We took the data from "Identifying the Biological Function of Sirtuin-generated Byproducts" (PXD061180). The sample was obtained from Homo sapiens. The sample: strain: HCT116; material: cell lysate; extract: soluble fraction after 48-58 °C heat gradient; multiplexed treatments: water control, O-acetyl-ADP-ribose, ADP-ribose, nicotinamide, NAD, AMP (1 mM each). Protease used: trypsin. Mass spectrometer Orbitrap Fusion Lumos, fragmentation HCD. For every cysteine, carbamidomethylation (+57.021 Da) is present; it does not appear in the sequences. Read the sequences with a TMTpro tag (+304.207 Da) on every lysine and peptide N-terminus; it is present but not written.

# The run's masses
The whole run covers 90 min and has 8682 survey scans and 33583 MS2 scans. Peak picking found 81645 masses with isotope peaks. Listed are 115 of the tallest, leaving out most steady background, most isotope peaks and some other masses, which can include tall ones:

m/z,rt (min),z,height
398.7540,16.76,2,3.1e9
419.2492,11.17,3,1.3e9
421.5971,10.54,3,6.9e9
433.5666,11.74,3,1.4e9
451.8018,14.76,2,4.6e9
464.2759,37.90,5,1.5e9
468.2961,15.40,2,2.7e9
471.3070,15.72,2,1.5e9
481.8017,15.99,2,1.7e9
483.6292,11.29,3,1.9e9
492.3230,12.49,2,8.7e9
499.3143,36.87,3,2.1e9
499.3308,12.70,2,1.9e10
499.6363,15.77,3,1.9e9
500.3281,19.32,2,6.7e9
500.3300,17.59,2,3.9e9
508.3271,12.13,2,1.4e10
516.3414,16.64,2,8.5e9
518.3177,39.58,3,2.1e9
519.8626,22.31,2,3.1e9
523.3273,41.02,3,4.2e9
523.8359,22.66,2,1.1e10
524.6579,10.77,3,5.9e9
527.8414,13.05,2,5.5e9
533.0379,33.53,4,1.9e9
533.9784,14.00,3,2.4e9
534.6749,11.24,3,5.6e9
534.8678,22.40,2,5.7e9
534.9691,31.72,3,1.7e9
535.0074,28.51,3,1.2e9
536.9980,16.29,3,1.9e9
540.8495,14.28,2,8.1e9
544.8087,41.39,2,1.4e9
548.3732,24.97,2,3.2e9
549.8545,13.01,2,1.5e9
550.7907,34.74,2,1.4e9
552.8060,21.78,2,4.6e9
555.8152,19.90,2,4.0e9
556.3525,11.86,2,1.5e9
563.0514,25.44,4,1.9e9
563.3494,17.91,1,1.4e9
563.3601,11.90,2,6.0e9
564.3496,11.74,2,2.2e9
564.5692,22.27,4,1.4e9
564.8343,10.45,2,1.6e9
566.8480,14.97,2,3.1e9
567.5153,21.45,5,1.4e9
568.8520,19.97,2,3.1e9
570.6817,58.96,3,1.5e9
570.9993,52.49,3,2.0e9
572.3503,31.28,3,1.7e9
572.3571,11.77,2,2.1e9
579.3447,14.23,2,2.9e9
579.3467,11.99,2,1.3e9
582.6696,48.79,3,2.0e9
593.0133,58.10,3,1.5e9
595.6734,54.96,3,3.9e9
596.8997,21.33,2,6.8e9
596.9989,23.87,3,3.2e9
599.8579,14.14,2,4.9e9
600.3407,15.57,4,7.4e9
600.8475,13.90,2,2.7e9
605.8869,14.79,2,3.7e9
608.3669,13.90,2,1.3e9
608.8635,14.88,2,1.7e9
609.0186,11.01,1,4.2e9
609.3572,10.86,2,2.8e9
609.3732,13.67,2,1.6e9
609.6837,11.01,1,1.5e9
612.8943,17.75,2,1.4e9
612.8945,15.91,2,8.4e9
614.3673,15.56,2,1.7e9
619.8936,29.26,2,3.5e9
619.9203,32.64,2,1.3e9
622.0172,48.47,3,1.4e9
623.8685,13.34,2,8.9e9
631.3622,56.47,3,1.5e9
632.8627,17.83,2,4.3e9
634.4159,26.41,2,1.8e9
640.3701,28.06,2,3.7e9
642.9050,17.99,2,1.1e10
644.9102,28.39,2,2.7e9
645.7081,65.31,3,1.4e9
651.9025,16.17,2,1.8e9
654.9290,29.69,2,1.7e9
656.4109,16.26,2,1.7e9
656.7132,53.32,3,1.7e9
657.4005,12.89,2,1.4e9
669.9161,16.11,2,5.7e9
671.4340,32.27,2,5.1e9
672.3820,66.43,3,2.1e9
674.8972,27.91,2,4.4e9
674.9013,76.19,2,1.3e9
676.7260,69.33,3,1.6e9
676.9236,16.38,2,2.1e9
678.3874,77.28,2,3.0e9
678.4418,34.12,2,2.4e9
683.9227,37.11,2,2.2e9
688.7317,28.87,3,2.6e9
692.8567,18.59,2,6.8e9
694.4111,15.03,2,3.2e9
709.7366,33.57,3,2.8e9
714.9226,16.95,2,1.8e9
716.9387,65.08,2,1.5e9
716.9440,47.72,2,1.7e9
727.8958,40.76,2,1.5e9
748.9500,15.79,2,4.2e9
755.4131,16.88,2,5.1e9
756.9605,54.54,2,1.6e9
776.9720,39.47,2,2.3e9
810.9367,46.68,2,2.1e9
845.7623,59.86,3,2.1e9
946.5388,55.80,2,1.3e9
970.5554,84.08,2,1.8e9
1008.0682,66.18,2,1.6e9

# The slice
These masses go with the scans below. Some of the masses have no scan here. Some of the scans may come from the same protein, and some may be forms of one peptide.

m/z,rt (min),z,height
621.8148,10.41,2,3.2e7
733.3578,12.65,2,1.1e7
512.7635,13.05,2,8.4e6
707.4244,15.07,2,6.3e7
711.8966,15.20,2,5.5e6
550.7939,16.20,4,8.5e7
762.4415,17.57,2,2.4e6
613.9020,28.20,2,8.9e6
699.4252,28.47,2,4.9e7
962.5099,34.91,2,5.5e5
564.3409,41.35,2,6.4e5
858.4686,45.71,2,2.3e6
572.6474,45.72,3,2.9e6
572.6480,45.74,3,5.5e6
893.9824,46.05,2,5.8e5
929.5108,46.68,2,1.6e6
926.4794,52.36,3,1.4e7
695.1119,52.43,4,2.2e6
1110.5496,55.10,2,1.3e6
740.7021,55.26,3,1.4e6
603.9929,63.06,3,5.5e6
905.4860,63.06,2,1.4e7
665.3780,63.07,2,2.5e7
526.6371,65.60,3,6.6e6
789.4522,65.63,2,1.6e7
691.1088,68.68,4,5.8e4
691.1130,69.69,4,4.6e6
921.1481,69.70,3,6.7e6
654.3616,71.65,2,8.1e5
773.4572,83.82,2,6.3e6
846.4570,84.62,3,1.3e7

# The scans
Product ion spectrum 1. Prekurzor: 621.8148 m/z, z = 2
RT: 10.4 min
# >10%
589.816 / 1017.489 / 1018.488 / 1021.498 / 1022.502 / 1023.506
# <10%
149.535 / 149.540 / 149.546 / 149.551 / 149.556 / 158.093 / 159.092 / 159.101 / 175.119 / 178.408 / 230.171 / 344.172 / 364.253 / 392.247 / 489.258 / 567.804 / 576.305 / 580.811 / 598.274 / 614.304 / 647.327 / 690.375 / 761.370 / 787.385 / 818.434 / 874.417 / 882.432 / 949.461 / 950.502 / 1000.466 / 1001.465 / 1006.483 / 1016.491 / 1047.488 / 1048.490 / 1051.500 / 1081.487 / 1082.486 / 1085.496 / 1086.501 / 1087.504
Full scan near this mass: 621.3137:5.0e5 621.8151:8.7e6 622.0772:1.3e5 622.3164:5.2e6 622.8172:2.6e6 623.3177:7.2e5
Annotation: 158.093 = y1-NH3; 159.092 = imm W; 175.119 = y1; 344.172 = y2-NH3; 364.253 = a1; 392.247 = b1; 489.258 = y3; 589.816 = p-CH4SO 2+; 647.327 = y5; 690.375 = b5-CH4SO; 787.385 = y7-CH4SO; 818.434 = b6-CH4SO; 882.432 = b6
Hits:
- SGM[+15.9949]GTQWR | favoured

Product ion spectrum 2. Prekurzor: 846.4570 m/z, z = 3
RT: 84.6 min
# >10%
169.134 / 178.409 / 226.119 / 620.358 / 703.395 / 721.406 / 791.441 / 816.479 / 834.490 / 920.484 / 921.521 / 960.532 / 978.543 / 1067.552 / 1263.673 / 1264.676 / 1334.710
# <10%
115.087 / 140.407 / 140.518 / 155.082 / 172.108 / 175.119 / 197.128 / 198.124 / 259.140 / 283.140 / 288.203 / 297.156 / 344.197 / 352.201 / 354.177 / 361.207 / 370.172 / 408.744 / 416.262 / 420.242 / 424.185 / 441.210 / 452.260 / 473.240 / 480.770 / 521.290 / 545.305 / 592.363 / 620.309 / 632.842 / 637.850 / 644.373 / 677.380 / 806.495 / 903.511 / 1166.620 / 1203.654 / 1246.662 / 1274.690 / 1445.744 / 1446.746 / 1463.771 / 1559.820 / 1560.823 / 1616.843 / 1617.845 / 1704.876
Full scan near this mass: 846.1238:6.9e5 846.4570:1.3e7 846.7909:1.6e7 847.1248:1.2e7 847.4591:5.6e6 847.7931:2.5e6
Annotation: 155.082 = GP internal; 169.134 = PV-CO internal; 175.119 = y1; 197.128 = PV internal; 198.124 = PQ-CO internal; 226.119 = PQ internal; 283.140 = GPQ internal; 288.203 = y2; 297.156 = PQA internal; 344.197 = PVF internal; 354.177 = GPQA internal; 370.172 = SGPQ internal; 416.262 = y3; 420.242 = b1; 424.185 = FEF internal; 473.240 = PVFE internal; 521.290 = b2; 545.305 = y4; 592.363 = a3; 620.309 = PVFEF internal; 620.358 = b3; 644.373 = y5; 703.395 = b4-H2O; 721.406 = b4; 791.441 = y6; 806.495 = a5; 816.479 = b5-H2O; 834.490 = b5; 903.511 = b6-H2O; 920.484 = y7; 921.521 = b6; 960.532 = b7-H2O; 978.543 = b7; 1067.552 = y8; 1166.620 = y9; 1203.654 = b9; 1263.673 = y10; 1264.676 = y10 iso1; 1274.690 = b10; 1334.710 = y11; 1445.744 = y12-NH3; 1446.746 = y12-NH3 iso1; 1559.820 = y13; 1560.823 = y13 iso1; 1616.843 = y14; 1617.845 = y14 iso1
Hits:
- DTVTISGPQAPVFEFVEQLR | secure

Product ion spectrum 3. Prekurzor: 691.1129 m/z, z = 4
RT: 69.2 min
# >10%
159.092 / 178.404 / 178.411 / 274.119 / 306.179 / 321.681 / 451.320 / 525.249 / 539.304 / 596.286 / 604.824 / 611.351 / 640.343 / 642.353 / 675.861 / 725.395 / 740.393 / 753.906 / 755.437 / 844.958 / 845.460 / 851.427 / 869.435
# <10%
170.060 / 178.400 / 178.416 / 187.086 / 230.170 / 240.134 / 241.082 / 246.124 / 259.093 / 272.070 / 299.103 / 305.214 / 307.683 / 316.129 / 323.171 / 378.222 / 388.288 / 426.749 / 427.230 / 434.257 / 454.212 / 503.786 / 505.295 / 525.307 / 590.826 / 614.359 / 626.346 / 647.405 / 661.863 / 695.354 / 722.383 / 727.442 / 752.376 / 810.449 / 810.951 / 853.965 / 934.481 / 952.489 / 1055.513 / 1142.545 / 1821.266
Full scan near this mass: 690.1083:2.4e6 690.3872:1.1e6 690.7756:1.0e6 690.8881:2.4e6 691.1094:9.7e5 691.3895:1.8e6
Annotation: 159.092 = imm W; 241.082 = EE-H2O internal; 246.124 = SW-CO internal; 259.093 = EE internal; 274.119 = SW internal; 305.214 = whole tag; 306.179 = y2 2+; 316.129 = WE internal; 321.681 = b3 2+; 323.171 = PPGA internal; 378.222 = b4 2+; 426.749 = b5 2+; 434.257 = b1; 451.320 = y1; 454.212 = PPGAM internal; 503.786 = b7 2+; 505.295 = b2; 525.249 = PPGAMA internal; 539.304 = b8 2+; 604.824 = b9 2+; 611.351 = y2; 614.359 = a3; 640.343 = b10 2+; 642.353 = b3; 675.861 = b11 2+; 722.383 = y3-H2O; 725.395 = b12 2+; 727.442 = a4; 740.393 = y3; 753.906 = b13 2+; 755.437 = b4; 810.449 = b14 2+; 810.951 = b14 2+ iso1; 844.958 = b15-H2O 2+; 845.460 = b15-H2O 2+ iso1; 851.427 = y4-H2O; 853.965 = b15 2+; 869.435 = y4; 1055.513 = y5; 1142.545 = y6
Hits:
- EAHLPPGAMAAVGLSWEECK | secure

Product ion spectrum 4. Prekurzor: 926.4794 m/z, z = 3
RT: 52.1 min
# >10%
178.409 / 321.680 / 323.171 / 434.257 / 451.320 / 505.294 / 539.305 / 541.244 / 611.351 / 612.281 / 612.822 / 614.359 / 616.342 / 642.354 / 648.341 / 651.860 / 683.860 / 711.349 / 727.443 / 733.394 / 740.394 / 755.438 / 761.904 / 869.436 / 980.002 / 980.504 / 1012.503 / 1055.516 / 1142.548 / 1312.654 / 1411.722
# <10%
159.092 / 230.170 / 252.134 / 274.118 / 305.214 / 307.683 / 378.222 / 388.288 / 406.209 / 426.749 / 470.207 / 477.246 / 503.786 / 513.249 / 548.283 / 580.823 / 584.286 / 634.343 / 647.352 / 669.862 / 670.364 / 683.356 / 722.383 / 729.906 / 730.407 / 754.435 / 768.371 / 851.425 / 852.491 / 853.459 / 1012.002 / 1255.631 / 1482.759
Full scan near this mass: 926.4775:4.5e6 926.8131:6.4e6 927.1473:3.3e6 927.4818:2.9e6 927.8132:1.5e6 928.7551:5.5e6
Against scan 3, the neutral mass is about 15.99 Da heavier. Recurring here: scan 3's b7 2+, b8 2+, y1, y2, y3, y4, y5 and y6. Moved by the same mass, divided by the ion's charge: that scan's b9 2+ to 612.822, b10 2+ to 648.341, b11 2+ to 683.860, b12 2+ to 733.394, b13 2+ to 761.904.
Annotation: 159.092 = imm W; 252.134 = PPG internal; 274.118 = SW internal; 305.214 = whole tag; 321.680 = b3 2+; 323.171 = PPGA internal; 378.222 = b4 2+; 426.749 = b5 2+; 434.257 = b1; 451.320 = y1; 470.207 = PPGAM[+15.9949] internal; 503.786 = b7 2+; 505.294 = b2; 539.305 = b8 2+; 541.244 = PPGAM[+15.9949]A internal; 611.351 = y2; 612.822 = b9 2+; 614.359 = a3; 642.354 = b3; 648.341 = b10 2+; 683.860 = b11 2+; 722.383 = y3-H2O; 727.443 = a4; 733.394 = b12 2+; 740.394 = y3; 755.438 = b4; 761.904 = b13 2+; 851.425 = y4-H2O; 852.491 = b5; 869.436 = y4; 980.002 = y16-CH4SO 2+; 980.504 = y16-CH4SO 2+ iso1; 1012.002 = y16 2+; 1012.503 = y16 2+ iso1; 1055.516 = y5; 1142.548 = y6; 1255.631 = y7; 1312.654 = y8; 1411.722 = y9; 1482.759 = y10
Hits:
- EAHLPPGAM[+15.9949]AAVGLSWEECK | secure

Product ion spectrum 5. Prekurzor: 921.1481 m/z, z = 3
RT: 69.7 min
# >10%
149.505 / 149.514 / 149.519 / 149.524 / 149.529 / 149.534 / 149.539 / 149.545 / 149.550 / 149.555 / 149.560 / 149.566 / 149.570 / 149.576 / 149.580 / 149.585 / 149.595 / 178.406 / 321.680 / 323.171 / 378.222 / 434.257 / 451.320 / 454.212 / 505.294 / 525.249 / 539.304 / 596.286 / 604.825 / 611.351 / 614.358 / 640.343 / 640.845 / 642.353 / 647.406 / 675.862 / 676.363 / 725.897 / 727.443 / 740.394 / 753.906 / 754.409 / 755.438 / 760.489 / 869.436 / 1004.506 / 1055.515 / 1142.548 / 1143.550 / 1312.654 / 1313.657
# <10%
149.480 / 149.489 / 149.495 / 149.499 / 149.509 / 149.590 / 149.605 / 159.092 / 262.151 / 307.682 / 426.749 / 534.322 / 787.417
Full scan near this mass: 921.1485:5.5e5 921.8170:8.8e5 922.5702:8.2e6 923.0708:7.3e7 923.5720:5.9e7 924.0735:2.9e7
Same neutral mass as scan 3, in a different charge state and at about the same time. Recurring here: that scan's b11 2+, b13 2+, y1, y2, y3, y4, y5 and y6.
Annotation: 159.092 = imm W; 321.680 = b3 2+; 323.171 = PPGA internal; 378.222 = b4 2+; 426.749 = b5 2+; 434.257 = b1; 451.320 = y1; 454.212 = PPGAM internal; 505.294 = b2; 525.249 = PPGAMA internal; 539.304 = b8 2+; 604.825 = b9 2+; 611.351 = y2; 614.358 = a3; 640.343 = b10 2+; 640.845 = b10 2+ iso1; 642.353 = b3; 675.862 = b11 2+; 676.363 = b11 2+ iso1; 727.443 = a4; 740.394 = y3; 753.906 = b13 2+; 754.409 = b13 2+ iso1; 755.438 = b4; 869.436 = y4; 1055.515 = y5; 1142.548 = y6; 1143.550 = y6 iso1; 1312.654 = y8; 1313.657 = y8 iso1
Hits:
- EAHLPPGAMAAVGLSWEECK | secure

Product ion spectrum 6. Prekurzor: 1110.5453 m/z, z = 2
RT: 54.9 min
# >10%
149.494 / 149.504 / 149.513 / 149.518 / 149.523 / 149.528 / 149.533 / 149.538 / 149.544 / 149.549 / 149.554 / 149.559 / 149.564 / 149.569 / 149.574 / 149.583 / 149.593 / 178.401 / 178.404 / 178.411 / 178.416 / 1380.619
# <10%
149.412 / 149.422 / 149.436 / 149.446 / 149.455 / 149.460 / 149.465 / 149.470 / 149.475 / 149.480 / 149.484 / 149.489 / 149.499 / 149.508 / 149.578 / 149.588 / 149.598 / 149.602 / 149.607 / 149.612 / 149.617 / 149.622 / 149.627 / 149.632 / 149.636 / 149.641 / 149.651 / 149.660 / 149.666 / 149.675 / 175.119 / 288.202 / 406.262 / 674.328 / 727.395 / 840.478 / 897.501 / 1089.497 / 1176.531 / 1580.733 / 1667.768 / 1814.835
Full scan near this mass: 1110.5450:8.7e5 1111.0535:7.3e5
Annotation: 175.119 = y1; 288.202 = y2; 406.262 = b1; 674.328 = y5; 727.395 = b4; 840.478 = b5; 897.501 = b6; 1089.497 = y9; 1176.531 = y10; 1380.619 = y12; 1580.733 = y14; 1667.768 = y15; 1814.835 = y16
Hits:
- TFSSLGFSGTQECPELR | probable

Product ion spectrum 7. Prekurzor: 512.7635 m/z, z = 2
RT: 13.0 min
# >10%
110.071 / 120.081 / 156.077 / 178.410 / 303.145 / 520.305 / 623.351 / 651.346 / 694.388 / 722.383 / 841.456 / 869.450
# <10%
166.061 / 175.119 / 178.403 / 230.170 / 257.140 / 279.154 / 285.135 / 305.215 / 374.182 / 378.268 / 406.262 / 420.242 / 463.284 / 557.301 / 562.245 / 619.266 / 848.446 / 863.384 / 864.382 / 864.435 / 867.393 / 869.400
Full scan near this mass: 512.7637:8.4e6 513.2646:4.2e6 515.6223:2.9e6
Annotation: 110.071 = imm H; 120.081 = imm F; 156.077 = y1; 285.135 = y2-H2O; 303.145 = y2; 305.215 = whole tag; 374.182 = y3; 378.268 = a1; 406.262 = b1; 463.284 = b2; 520.305 = b3; 562.245 = y5; 619.266 = y6; 623.351 = a4; 651.346 = b4; 694.388 = a5; 722.383 = b5; 841.456 = a6; 869.450 = b6
Hits:
- TGGMAFH | secure

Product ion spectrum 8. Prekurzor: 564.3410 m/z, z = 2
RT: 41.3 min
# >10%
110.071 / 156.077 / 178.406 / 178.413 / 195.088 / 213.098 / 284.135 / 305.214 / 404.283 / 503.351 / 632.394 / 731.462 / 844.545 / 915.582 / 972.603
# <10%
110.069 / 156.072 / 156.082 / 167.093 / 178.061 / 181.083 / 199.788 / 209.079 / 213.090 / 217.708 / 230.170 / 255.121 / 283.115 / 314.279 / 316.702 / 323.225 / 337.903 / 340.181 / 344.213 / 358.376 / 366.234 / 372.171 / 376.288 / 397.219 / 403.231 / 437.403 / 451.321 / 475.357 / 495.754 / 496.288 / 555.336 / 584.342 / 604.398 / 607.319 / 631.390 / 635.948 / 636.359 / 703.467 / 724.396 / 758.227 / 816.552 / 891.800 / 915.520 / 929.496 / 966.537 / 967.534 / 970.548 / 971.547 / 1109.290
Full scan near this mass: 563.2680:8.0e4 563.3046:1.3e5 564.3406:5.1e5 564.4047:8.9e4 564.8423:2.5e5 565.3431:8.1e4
Annotation: 110.071 = imm H; 156.077 = y1; 195.088 = y2-H2O; 213.098 = y2; 284.135 = y3; 305.214 = whole tag; 376.288 = a1; 397.219 = y4; 404.283 = b1; 475.357 = a2; 496.288 = y5; 503.351 = b2; 555.336 = p-H2O 2+; 604.398 = a3; 607.319 = y6-H2O; 632.394 = b3; 703.467 = a4; 724.396 = y7; 731.462 = b4; 816.552 = a5; 844.545 = b5; 915.582 = b6; 972.603 = b7
Hits:
- VVEVLAGH | secure

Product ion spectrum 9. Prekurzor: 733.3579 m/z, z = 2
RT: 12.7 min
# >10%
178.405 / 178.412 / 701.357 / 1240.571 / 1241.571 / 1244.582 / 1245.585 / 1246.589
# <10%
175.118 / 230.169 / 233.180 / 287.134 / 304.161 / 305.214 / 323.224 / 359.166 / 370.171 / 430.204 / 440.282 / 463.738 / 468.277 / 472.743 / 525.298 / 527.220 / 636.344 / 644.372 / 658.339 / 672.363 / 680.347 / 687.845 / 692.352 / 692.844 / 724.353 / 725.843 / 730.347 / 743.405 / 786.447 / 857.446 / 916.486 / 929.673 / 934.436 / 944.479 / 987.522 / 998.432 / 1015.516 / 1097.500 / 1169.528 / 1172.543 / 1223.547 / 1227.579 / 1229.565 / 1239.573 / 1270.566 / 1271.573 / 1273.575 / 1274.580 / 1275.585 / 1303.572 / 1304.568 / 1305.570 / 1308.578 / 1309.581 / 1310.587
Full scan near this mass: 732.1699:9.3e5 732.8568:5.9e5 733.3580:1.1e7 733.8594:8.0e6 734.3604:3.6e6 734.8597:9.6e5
Annotation: 175.118 = y1; 287.134 = y2-NH3; 304.161 = y2; 305.214 = whole tag; 440.282 = a1; 468.277 = b1; 525.298 = b2; 644.372 = a3; 672.363 = b3; 701.357 = p-CH4SO 2+; 724.353 = p-H2O 2+; 730.347 = y7-CH4SO; 743.405 = b4; 857.446 = b5; 916.486 = a6; 934.436 = y9-CH4SO; 944.479 = b6; 987.522 = a7; 998.432 = y9; 1015.516 = b7; 1273.575 = b9-H2O; 1274.580 = b9-H2O iso1; 1275.585 = b9-H2O iso2
Hits:
- YGFANSAM[+15.9949]ER | probable

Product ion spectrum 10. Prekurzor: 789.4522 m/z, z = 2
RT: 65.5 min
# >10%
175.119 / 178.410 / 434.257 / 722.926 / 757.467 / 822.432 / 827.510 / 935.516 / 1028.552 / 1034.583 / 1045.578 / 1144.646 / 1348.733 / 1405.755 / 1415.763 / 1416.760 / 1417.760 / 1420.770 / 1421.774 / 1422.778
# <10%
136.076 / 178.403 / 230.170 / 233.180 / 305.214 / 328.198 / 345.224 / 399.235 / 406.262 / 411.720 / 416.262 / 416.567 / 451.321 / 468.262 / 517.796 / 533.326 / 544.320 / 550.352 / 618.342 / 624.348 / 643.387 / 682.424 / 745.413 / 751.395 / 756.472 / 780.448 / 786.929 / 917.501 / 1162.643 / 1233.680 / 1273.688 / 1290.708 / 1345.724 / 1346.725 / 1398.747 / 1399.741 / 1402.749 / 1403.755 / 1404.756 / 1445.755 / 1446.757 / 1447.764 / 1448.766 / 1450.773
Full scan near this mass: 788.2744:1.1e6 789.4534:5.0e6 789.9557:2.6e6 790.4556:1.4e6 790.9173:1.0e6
Annotation: 175.119 = y1; 305.214 = whole tag; 328.198 = y3-NH3; 345.224 = y3; 399.235 = y4-NH3; 406.262 = a1; 416.262 = y4; 434.257 = b1; 533.326 = b2; 544.320 = y5; 643.387 = y6; 751.395 = b3; 756.472 = y7; 780.448 = p-H2O 2+; 822.432 = b4; 827.510 = y8; 917.501 = b5-H2O; 935.516 = b5; 1028.552 = y9-NH3; 1034.583 = b6; 1045.578 = y9; 1144.646 = y10; 1162.643 = b7; 1233.680 = b8; 1290.708 = b9
Hits:
- EVW[+31.9898]ALVQAGIR | probable

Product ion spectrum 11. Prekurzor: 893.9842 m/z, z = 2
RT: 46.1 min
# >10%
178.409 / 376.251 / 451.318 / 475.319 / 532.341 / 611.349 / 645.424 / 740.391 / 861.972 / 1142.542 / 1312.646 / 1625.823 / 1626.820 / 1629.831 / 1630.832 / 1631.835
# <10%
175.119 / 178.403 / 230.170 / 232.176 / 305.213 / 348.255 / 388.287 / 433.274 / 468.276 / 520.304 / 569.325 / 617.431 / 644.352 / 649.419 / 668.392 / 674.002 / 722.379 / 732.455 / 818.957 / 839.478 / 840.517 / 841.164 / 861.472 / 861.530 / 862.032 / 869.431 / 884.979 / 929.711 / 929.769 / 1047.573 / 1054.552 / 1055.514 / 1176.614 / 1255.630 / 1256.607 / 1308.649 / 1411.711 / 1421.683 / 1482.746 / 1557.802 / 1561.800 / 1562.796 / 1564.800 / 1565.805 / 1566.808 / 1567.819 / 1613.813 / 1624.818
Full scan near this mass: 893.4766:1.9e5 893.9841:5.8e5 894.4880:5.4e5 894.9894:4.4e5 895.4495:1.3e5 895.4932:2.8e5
Relative to scan 5, this peptide measures about 974.47 Da lighter. The peaks in common include scan 5's y1, y2, y3, y4, y5, y6 and y8.
Annotation: 305.213 = whole tag; 348.255 = a1; 376.251 = b1; 451.318 = y1; 475.319 = b2; 532.341 = b3; 611.349 = y2; 617.431 = a4; 645.424 = b4; 722.379 = y3-H2O; 732.455 = b5; 740.391 = y3; 869.431 = y4; 884.979 = p-H2O 2+; 1047.573 = b7; 1055.514 = y5; 1142.542 = y6; 1176.614 = b8; 1255.630 = y7; 1312.646 = y8; 1411.711 = y9
Hits:
- AVGLSWEECK | secure

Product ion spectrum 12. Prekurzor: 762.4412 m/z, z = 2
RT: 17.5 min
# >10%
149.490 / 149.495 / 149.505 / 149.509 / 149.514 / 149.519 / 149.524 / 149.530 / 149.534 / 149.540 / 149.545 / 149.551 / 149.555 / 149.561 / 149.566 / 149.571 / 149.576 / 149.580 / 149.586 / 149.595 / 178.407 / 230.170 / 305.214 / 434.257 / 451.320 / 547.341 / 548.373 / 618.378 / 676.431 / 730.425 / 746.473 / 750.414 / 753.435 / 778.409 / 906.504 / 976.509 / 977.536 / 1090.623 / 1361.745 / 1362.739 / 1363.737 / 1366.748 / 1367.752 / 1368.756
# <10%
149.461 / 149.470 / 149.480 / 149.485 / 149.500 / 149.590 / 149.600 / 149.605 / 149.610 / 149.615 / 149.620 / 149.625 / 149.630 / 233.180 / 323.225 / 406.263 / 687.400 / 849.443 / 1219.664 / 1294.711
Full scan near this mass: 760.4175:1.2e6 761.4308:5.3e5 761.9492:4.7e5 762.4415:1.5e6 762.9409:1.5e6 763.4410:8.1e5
Annotation: 305.214 = whole tag; 406.263 = a1; 434.257 = b1; 451.320 = y1; 547.341 = b2; 548.373 = y2; 618.378 = b3; 746.473 = y4; 750.414 = a4; 753.435 = p-H2O 2+; 778.409 = b4; 906.504 = y5; 976.509 = b6; 977.536 = y6; 1090.623 = y7
Hits:
- ELACPTPK | secure

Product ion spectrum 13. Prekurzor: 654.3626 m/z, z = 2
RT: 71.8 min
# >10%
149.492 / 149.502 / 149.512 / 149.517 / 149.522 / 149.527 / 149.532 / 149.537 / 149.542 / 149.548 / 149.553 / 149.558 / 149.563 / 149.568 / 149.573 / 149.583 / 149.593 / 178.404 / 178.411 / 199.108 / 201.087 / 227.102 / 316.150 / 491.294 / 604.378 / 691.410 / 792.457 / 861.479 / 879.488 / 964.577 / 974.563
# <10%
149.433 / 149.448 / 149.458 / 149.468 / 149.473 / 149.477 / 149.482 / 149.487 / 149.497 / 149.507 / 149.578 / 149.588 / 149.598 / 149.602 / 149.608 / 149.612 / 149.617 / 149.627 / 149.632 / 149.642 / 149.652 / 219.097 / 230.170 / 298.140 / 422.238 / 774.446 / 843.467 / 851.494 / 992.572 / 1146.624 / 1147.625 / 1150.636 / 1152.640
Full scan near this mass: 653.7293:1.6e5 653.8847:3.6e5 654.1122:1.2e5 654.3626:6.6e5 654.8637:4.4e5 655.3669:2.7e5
Annotation: 201.087 = y2-H2O; 219.097 = y2; 298.140 = y3-H2O; 316.150 = y3; 491.294 = b1; 604.378 = b2; 691.410 = b3; 774.446 = b4-H2O; 792.457 = b4; 851.494 = a5; 861.479 = b5-H2O; 879.488 = b5; 964.577 = a6; 974.563 = b6-H2O; 992.572 = b6
Hits:
- WLSTSIPEA | secure

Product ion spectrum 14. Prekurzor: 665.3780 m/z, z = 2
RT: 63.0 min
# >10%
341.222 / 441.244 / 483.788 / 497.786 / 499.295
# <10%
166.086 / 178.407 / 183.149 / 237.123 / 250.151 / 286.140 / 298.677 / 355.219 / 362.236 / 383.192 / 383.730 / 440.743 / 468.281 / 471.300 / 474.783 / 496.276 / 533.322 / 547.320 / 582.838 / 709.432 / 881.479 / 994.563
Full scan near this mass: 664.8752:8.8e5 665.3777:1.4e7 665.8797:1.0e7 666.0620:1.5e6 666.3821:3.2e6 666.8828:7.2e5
Annotation: 166.086 = y1; 237.123 = y2; 286.140 = LGD internal; 362.236 = b1; 383.192 = PLGD internal; 383.730 = b5 2+; 441.244 = b6 2+; 471.300 = a2; 496.276 = PLGDI internal; 497.786 = b7 2+; 499.295 = b2; 547.320 = b8 2+; 582.838 = b9 2+; 709.432 = b4; 881.479 = b6; 994.563 = b7
Hits:
- GHPLGDIVAF | secure

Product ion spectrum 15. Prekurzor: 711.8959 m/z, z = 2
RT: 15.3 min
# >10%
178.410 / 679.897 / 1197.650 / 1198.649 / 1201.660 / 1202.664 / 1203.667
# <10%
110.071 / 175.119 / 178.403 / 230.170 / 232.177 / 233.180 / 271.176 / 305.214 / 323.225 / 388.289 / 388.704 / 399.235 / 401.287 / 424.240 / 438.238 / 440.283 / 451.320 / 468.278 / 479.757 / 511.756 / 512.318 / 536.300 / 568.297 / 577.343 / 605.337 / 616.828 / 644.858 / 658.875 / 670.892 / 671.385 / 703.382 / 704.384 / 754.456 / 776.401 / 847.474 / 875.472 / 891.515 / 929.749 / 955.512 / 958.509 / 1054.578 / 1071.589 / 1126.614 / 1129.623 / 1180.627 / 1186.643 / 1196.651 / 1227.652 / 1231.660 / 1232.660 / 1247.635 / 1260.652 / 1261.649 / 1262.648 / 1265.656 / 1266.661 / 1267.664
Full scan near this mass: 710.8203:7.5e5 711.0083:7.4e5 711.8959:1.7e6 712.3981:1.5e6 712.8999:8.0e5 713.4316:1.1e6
Annotation: 110.071 = imm H; 175.119 = y1; 271.176 = y2-NH3; 305.214 = whole tag; 388.704 = b4 2+; 401.287 = y3; 438.238 = b5 2+; 440.283 = a1; 468.278 = b1; 511.756 = b6 2+; 568.297 = b7 2+; 577.343 = a2; 605.337 = b2; 679.897 = p-CH4SO 2+; 703.382 = p-NH3 2+; 754.456 = y7-CH4SO; 776.401 = b4; 847.474 = a5; 875.472 = b5; 891.515 = y8-CH4SO; 955.512 = y8; 958.509 = b6-CH4SO; 1071.589 = b7-CH4SO
Hits:
- YHGNVM[+15.9949]LLR | probable

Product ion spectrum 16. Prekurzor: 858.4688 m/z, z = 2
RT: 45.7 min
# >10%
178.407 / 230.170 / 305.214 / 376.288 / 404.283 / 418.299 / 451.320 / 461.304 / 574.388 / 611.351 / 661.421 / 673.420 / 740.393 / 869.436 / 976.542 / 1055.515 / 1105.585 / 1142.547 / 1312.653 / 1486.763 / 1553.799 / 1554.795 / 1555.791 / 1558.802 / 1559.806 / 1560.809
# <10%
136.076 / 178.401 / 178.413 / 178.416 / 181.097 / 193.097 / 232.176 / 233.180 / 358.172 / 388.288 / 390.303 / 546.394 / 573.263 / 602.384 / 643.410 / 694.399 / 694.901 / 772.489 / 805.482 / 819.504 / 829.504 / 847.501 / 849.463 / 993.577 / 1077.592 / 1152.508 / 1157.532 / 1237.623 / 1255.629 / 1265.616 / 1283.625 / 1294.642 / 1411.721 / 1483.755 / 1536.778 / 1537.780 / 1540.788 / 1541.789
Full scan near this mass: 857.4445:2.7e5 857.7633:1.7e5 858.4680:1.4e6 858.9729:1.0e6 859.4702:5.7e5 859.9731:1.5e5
Compared with scan 11, the neutral mass is about 71.03 Da lighter. The peaks in common include that scan's y1, y2, y3, y4, y5, y6, y7 and y8. Moved by the same mass: that scan's b2 to 404.283 (b1 here), b3 to 461.304 (b2 here), b4 to 574.388 (b3 here), b5 to 661.421 (b4 here), b7 to 976.542 (b6 here).
Annotation: 305.214 = whole tag; 376.288 = a1; 404.283 = b1; 451.320 = y1; 461.304 = b2; 546.394 = a3; 574.388 = b3; 611.351 = y2; 643.410 = b4-H2O; 661.421 = b4; 740.393 = y3; 819.504 = a5; 847.501 = b5; 849.463 = p-H2O 2+; 869.436 = y4; 976.542 = b6; 1055.515 = y5; 1077.592 = a7; 1105.585 = b7; 1142.547 = y6; 1237.623 = y7-H2O; 1255.629 = y7; 1265.616 = b8; 1294.642 = y8-H2O; 1312.653 = y8
Hits:
- VGLSWEECK | secure

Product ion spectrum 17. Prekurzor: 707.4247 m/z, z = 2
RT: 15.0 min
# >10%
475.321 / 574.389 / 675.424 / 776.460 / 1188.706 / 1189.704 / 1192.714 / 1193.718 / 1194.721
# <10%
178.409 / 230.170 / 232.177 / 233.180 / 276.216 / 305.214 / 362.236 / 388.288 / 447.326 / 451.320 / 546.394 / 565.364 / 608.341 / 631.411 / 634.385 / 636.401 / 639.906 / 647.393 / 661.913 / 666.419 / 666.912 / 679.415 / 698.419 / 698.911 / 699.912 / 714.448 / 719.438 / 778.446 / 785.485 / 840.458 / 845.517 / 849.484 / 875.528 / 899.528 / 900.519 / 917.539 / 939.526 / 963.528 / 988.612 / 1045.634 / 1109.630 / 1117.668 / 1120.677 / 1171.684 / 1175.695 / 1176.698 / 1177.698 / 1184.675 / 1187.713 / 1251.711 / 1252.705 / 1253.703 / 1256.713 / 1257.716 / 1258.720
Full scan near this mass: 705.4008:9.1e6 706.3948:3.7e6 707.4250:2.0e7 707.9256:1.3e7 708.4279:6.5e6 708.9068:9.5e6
Annotation: 305.214 = whole tag; 362.236 = b1; 451.320 = y1; 546.394 = a3; 565.364 = y2; 574.389 = b3; 631.411 = b4; 636.401 = y3; 675.424 = p-CH4SO 2+; 698.419 = p-H2O 2+; 698.911 = p-NH3 2+; 714.448 = b5-CH4SO; 719.438 = y4-CH4SO; 776.460 = y5-CH4SO; 778.446 = b5; 785.485 = b6-CH4SO; 840.458 = y5; 849.484 = b6; 899.528 = b7-CH4SO; 963.528 = b7; 988.612 = y7-CH4SO
Hits:
- GVLGM[+15.9949]ANK | uncertain
- GLVGM[+15.9949]ANK | uncertain
These differ by one swap of neighbours.

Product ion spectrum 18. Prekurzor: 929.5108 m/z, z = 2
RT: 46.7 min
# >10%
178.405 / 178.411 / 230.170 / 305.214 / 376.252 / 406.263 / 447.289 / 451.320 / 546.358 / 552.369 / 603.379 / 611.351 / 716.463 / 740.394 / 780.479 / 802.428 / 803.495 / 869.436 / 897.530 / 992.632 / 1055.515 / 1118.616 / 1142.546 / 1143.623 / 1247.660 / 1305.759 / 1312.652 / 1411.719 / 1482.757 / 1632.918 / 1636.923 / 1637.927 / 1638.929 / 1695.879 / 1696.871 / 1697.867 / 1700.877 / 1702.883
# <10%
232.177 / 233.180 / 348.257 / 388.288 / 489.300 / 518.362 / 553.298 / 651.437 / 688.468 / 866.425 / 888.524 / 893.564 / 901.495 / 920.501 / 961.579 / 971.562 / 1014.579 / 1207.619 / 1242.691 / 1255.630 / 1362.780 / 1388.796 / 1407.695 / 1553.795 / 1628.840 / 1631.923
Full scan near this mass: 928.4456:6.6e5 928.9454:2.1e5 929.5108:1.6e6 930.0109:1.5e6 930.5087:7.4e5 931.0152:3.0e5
Against scan 11, this peptide measures about 71.05 Da heavier. The peaks in common include scan 11's y2, y3, y4, y5, y6, y7, y8 and y9. Shifted by that mass: scan 11's b3 to 603.379 (b4 here), b4 to 716.463 (b5 here), b5 to 803.495 (b6 here), b7 to 1118.616 (b8 here), b8 to 1247.660 (b9 here).
Annotation: 305.214 = whole tag; 348.257 = a1; 376.252 = b1; 447.289 = b2; 451.320 = y1; 518.362 = a3; 546.358 = b3; 603.379 = b4; 611.351 = y2; 688.468 = a5; 716.463 = b5; 740.394 = y3; 803.495 = b6; 869.436 = y4; 920.501 = p-H2O 2+; 971.562 = b7-H2O; 1055.515 = y5; 1118.616 = b8; 1142.546 = y6; 1247.660 = b9; 1255.630 = y7; 1312.652 = y8; 1407.695 = b10; 1411.719 = y9; 1482.757 = y10
Hits:
- AAVGLSWEECK | probable

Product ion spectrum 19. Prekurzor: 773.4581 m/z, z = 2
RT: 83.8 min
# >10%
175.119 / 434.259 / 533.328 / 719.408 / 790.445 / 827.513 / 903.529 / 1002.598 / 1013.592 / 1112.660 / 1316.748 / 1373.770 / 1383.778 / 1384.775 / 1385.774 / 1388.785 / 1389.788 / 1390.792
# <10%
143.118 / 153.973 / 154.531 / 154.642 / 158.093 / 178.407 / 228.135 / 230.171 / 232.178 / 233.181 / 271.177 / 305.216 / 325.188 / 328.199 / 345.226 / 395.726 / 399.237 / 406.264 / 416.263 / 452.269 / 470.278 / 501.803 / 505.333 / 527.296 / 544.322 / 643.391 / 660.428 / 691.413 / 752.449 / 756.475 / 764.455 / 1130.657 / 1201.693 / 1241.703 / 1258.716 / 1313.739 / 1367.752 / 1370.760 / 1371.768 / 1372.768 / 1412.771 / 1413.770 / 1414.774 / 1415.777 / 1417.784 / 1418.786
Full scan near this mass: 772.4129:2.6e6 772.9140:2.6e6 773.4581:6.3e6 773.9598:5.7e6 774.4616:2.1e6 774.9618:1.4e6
Compared with scan 10, the neutral mass is about 31.99 Da lighter. The peaks in common include scan 10's b2, y1, y3, y4, y5, y6, y7 and y8. Moved by the same mass: that scan's b3 to 719.408, b4 to 790.445, b5 to 903.529, b6 to 1002.598, b7 to 1130.657.
Annotation: 158.093 = y1-NH3; 175.119 = y1; 228.135 = VQ internal; 271.177 = y2-NH3; 305.216 = whole tag; 328.199 = y3-NH3; 345.226 = y3; 399.237 = y4-NH3; 406.264 = a1; 416.263 = y4; 434.259 = b1; 470.278 = VWAL internal; 505.333 = a2; 527.296 = y5-NH3; 533.328 = b2; 544.322 = y5; 643.391 = y6; 691.413 = a3; 719.408 = b3; 756.475 = y7; 764.455 = p-H2O 2+; 790.445 = b4; 827.513 = y8; 903.529 = b5; 1002.598 = b6; 1013.592 = y9; 1112.660 = y10; 1130.657 = b7; 1201.693 = b8; 1258.716 = b9
Hits:
- EVWALVQAGIR | secure

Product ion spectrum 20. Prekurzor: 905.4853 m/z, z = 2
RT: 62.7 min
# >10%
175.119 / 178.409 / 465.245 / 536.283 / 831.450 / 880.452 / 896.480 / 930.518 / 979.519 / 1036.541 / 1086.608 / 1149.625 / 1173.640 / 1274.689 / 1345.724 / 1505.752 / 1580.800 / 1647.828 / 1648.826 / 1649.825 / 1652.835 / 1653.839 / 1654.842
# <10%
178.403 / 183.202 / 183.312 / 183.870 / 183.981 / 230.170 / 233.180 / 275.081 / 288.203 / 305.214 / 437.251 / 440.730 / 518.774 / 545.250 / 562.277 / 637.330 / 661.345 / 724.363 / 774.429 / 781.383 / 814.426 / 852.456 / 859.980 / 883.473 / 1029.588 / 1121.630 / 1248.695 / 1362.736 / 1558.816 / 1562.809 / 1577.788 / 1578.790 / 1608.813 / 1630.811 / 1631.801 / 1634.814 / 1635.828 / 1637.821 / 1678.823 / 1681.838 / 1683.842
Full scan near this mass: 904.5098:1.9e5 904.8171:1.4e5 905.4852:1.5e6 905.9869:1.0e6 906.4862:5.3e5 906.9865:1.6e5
Annotation: 175.119 = y1; 288.203 = y2; 305.214 = whole tag; 437.251 = a1; 465.245 = b1; 536.283 = b2; 545.250 = y4-NH3; 562.277 = y4; 637.330 = b3; 661.345 = y5; 724.363 = b4; 774.429 = y6; 781.383 = b5; 814.426 = y7-NH3; 831.450 = y7; 852.456 = a6; 880.452 = b6; 896.480 = p-H2O 2+; 930.518 = y8; 979.519 = b7; 1029.588 = y9; 1036.541 = b8; 1086.608 = y10; 1121.630 = a9; 1149.625 = b9; 1173.640 = y11; 1248.695 = b10; 1274.689 = y12; 1345.724 = y13; 1362.736 = b11; 1505.752 = b12-NH3
Hits:
- CATSGVVGLVNCLR | secure

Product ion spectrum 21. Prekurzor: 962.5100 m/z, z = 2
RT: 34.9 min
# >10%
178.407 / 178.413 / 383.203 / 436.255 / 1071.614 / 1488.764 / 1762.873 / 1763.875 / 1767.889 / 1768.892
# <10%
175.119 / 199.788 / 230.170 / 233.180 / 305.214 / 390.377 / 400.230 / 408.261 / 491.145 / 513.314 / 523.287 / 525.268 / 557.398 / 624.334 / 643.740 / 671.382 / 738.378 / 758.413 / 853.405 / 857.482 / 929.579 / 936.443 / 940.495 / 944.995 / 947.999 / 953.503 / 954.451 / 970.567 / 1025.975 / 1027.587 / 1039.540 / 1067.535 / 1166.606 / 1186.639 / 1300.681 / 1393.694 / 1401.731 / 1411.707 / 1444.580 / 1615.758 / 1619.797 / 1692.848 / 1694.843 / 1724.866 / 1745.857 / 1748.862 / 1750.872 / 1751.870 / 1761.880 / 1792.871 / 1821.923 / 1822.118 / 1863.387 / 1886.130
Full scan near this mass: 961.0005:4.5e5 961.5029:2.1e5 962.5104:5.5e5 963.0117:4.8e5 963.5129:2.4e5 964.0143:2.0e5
Annotation: 175.119 = y1; 305.214 = whole tag; 383.203 = y3-NH3; 400.230 = y3; 408.261 = a1; 436.255 = b1; 513.314 = y4; 523.287 = b2; 624.334 = b3; 671.382 = y6; 738.378 = b4; 758.413 = y7; 853.405 = b5; 857.482 = y8; 936.443 = b6-H2O; 953.503 = p-H2O 2+; 954.451 = b6; 970.567 = y9; 1039.540 = a7; 1067.535 = b7; 1071.614 = y10; 1166.606 = b8; 1186.639 = y11; 1300.681 = y12; 1393.694 = b11-H2O; 1401.731 = y13; 1411.707 = b11; 1488.764 = y14
Hits:
- MSTNDTIVSGTLPQR | secure

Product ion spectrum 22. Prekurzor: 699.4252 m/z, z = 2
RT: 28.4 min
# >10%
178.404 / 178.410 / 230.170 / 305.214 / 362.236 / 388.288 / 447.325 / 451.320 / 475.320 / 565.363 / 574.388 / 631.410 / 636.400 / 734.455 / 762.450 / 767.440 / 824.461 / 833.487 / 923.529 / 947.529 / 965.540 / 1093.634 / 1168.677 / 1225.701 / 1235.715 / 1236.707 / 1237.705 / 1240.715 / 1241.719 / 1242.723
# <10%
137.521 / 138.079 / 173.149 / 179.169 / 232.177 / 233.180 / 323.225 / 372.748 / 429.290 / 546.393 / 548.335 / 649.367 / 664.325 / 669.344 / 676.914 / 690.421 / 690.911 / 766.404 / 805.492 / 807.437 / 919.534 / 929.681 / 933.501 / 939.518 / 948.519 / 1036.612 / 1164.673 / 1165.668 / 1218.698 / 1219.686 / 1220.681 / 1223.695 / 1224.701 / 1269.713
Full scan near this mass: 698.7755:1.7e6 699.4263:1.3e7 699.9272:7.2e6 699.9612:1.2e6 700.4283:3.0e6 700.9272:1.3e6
Annotation: 305.214 = whole tag; 362.236 = b1; 451.320 = y1; 546.393 = a3; 548.335 = y2-NH3; 565.363 = y2; 574.388 = b3; 631.410 = b4; 636.400 = y3; 690.421 = p-H2O 2+; 690.911 = p-NH3 2+; 734.455 = a5; 762.450 = b5; 767.440 = y4; 805.492 = a6; 807.437 = y5-NH3; 824.461 = y5; 833.487 = b6; 919.534 = a7; 947.529 = b7; 1036.612 = y7
Hits:
- GVLGMANK | uncertain
- GLVGMANK | uncertain
These differ by one swap of neighbours.

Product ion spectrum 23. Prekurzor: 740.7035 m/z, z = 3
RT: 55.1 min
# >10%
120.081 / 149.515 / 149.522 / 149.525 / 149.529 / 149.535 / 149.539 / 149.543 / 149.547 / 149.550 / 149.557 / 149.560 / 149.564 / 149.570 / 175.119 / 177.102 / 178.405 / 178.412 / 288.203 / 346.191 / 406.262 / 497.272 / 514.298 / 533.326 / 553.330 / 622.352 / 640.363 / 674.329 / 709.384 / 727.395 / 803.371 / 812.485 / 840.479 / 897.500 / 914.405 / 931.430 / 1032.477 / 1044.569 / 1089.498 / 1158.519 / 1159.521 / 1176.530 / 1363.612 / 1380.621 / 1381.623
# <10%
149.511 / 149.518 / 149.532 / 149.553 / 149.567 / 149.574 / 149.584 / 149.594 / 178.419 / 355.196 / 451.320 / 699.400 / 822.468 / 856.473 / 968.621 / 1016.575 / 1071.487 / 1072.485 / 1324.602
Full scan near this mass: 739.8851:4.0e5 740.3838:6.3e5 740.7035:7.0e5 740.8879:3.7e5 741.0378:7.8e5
Same neutral mass as scan 6, in a different charge state and at about the same time. Recurring here: that scan's b5, b6, y1, y2, y5, y9, y10 and y12.
Annotation: 120.081 = imm F; 175.119 = y1; 288.203 = y2; 406.262 = b1; 497.272 = y4-NH3; 514.298 = y4; 553.330 = b2; 622.352 = b3-H2O; 640.363 = b3; 674.329 = y5; 699.400 = a4; 709.384 = b4-H2O; 727.395 = b4; 803.371 = y6; 812.485 = a5; 822.468 = b5-H2O; 840.479 = b5; 897.500 = b6; 914.405 = y7-NH3; 931.430 = y7; 1016.575 = a7; 1032.477 = y8; 1044.569 = b7; 1071.487 = y9-H2O; 1072.485 = y9-H2O iso1; 1089.498 = y9; 1158.519 = y10-H2O; 1159.521 = y10-H2O iso1; 1176.530 = y10; 1380.621 = y12; 1381.623 = y12 iso1
Hits:
- TFSSLGFSGTQECPELR | secure

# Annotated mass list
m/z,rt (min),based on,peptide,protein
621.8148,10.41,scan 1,SGM[+15.9949]GTQWR (uncertain),"FASN, if the peptide is right"
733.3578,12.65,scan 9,YGFANSAM[+15.9949]ER,FASN
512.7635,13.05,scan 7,TGGMAFH,FASN
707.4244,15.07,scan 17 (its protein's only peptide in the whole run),GVLGM[+15.9949]ANK (uncertain),"PPIL6, if the peptide is right (rests on one peptide)"
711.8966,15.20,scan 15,YHGNVM[+15.9949]LLR,FASN
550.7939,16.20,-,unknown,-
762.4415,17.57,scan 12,ELACPTPK,FASN
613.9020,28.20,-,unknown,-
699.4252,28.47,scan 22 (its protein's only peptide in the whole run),GVLGMANK (uncertain),"PPIL6, if the peptide is right (rests on one peptide)"
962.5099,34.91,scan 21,MSTNDTIVSGTLPQR,FASN
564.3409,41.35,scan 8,VVEVLAGH,FASN
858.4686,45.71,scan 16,VGLSWEECK,FASN
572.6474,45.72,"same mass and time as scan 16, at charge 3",VGLSWEECK,FASN
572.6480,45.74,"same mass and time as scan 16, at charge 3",VGLSWEECK,FASN
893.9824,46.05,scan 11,AVGLSWEECK,FASN
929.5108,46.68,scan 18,AAVGLSWEECK,FASN
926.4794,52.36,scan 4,EAHLPPGAM[+15.9949]AAVGLSWEECK,FASN
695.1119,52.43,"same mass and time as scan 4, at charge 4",EAHLPPGAM[+15.9949]AAVGLSWEECK,FASN
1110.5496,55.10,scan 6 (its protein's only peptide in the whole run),TFSSLGFSGTQECPELR,CYP20A1 (rests on one peptide)
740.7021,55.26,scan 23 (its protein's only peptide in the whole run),TFSSLGFSGTQECPELR,CYP20A1 (rests on one peptide)
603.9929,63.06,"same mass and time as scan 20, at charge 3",CATSGVVGLVNCLR,FASN
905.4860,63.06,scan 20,CATSGVVGLVNCLR,FASN
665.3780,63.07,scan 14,GHPLGDIVAF,FASN
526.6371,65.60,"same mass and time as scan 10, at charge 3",EVW[+31.9898]ALVQAGIR,FASN
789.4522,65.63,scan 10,EVW[+31.9898]ALVQAGIR,FASN
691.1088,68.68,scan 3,EAHLPPGAMAAVGLSWEECK,FASN
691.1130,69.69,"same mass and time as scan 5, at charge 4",EAHLPPGAMAAVGLSWEECK,FASN
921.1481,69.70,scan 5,EAHLPPGAMAAVGLSWEECK,FASN
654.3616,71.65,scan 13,WLSTSIPEA,FASN
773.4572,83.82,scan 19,EVWALVQAGIR,FASN
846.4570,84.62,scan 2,DTVTISGPQAPVFEFVEQLR,FASN

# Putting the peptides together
- Scans 2, 3, 4, 5, 7, 8, 9, 10, 11, 12, 13, 14, 15, 16, 18, 19, 20 and 21: 15 peptides of Fatty acid synthase (FASN, P49327). These scans cover residues 612-631, 647-666, 677-683, 712-720, 1242-1249, 1350-1359, 1448-1461, 1809-1819, 2034-2043, 2073-2087, 2199-2206 and 2439-2447 of its 2511 residues. Scan 1 may belong here too.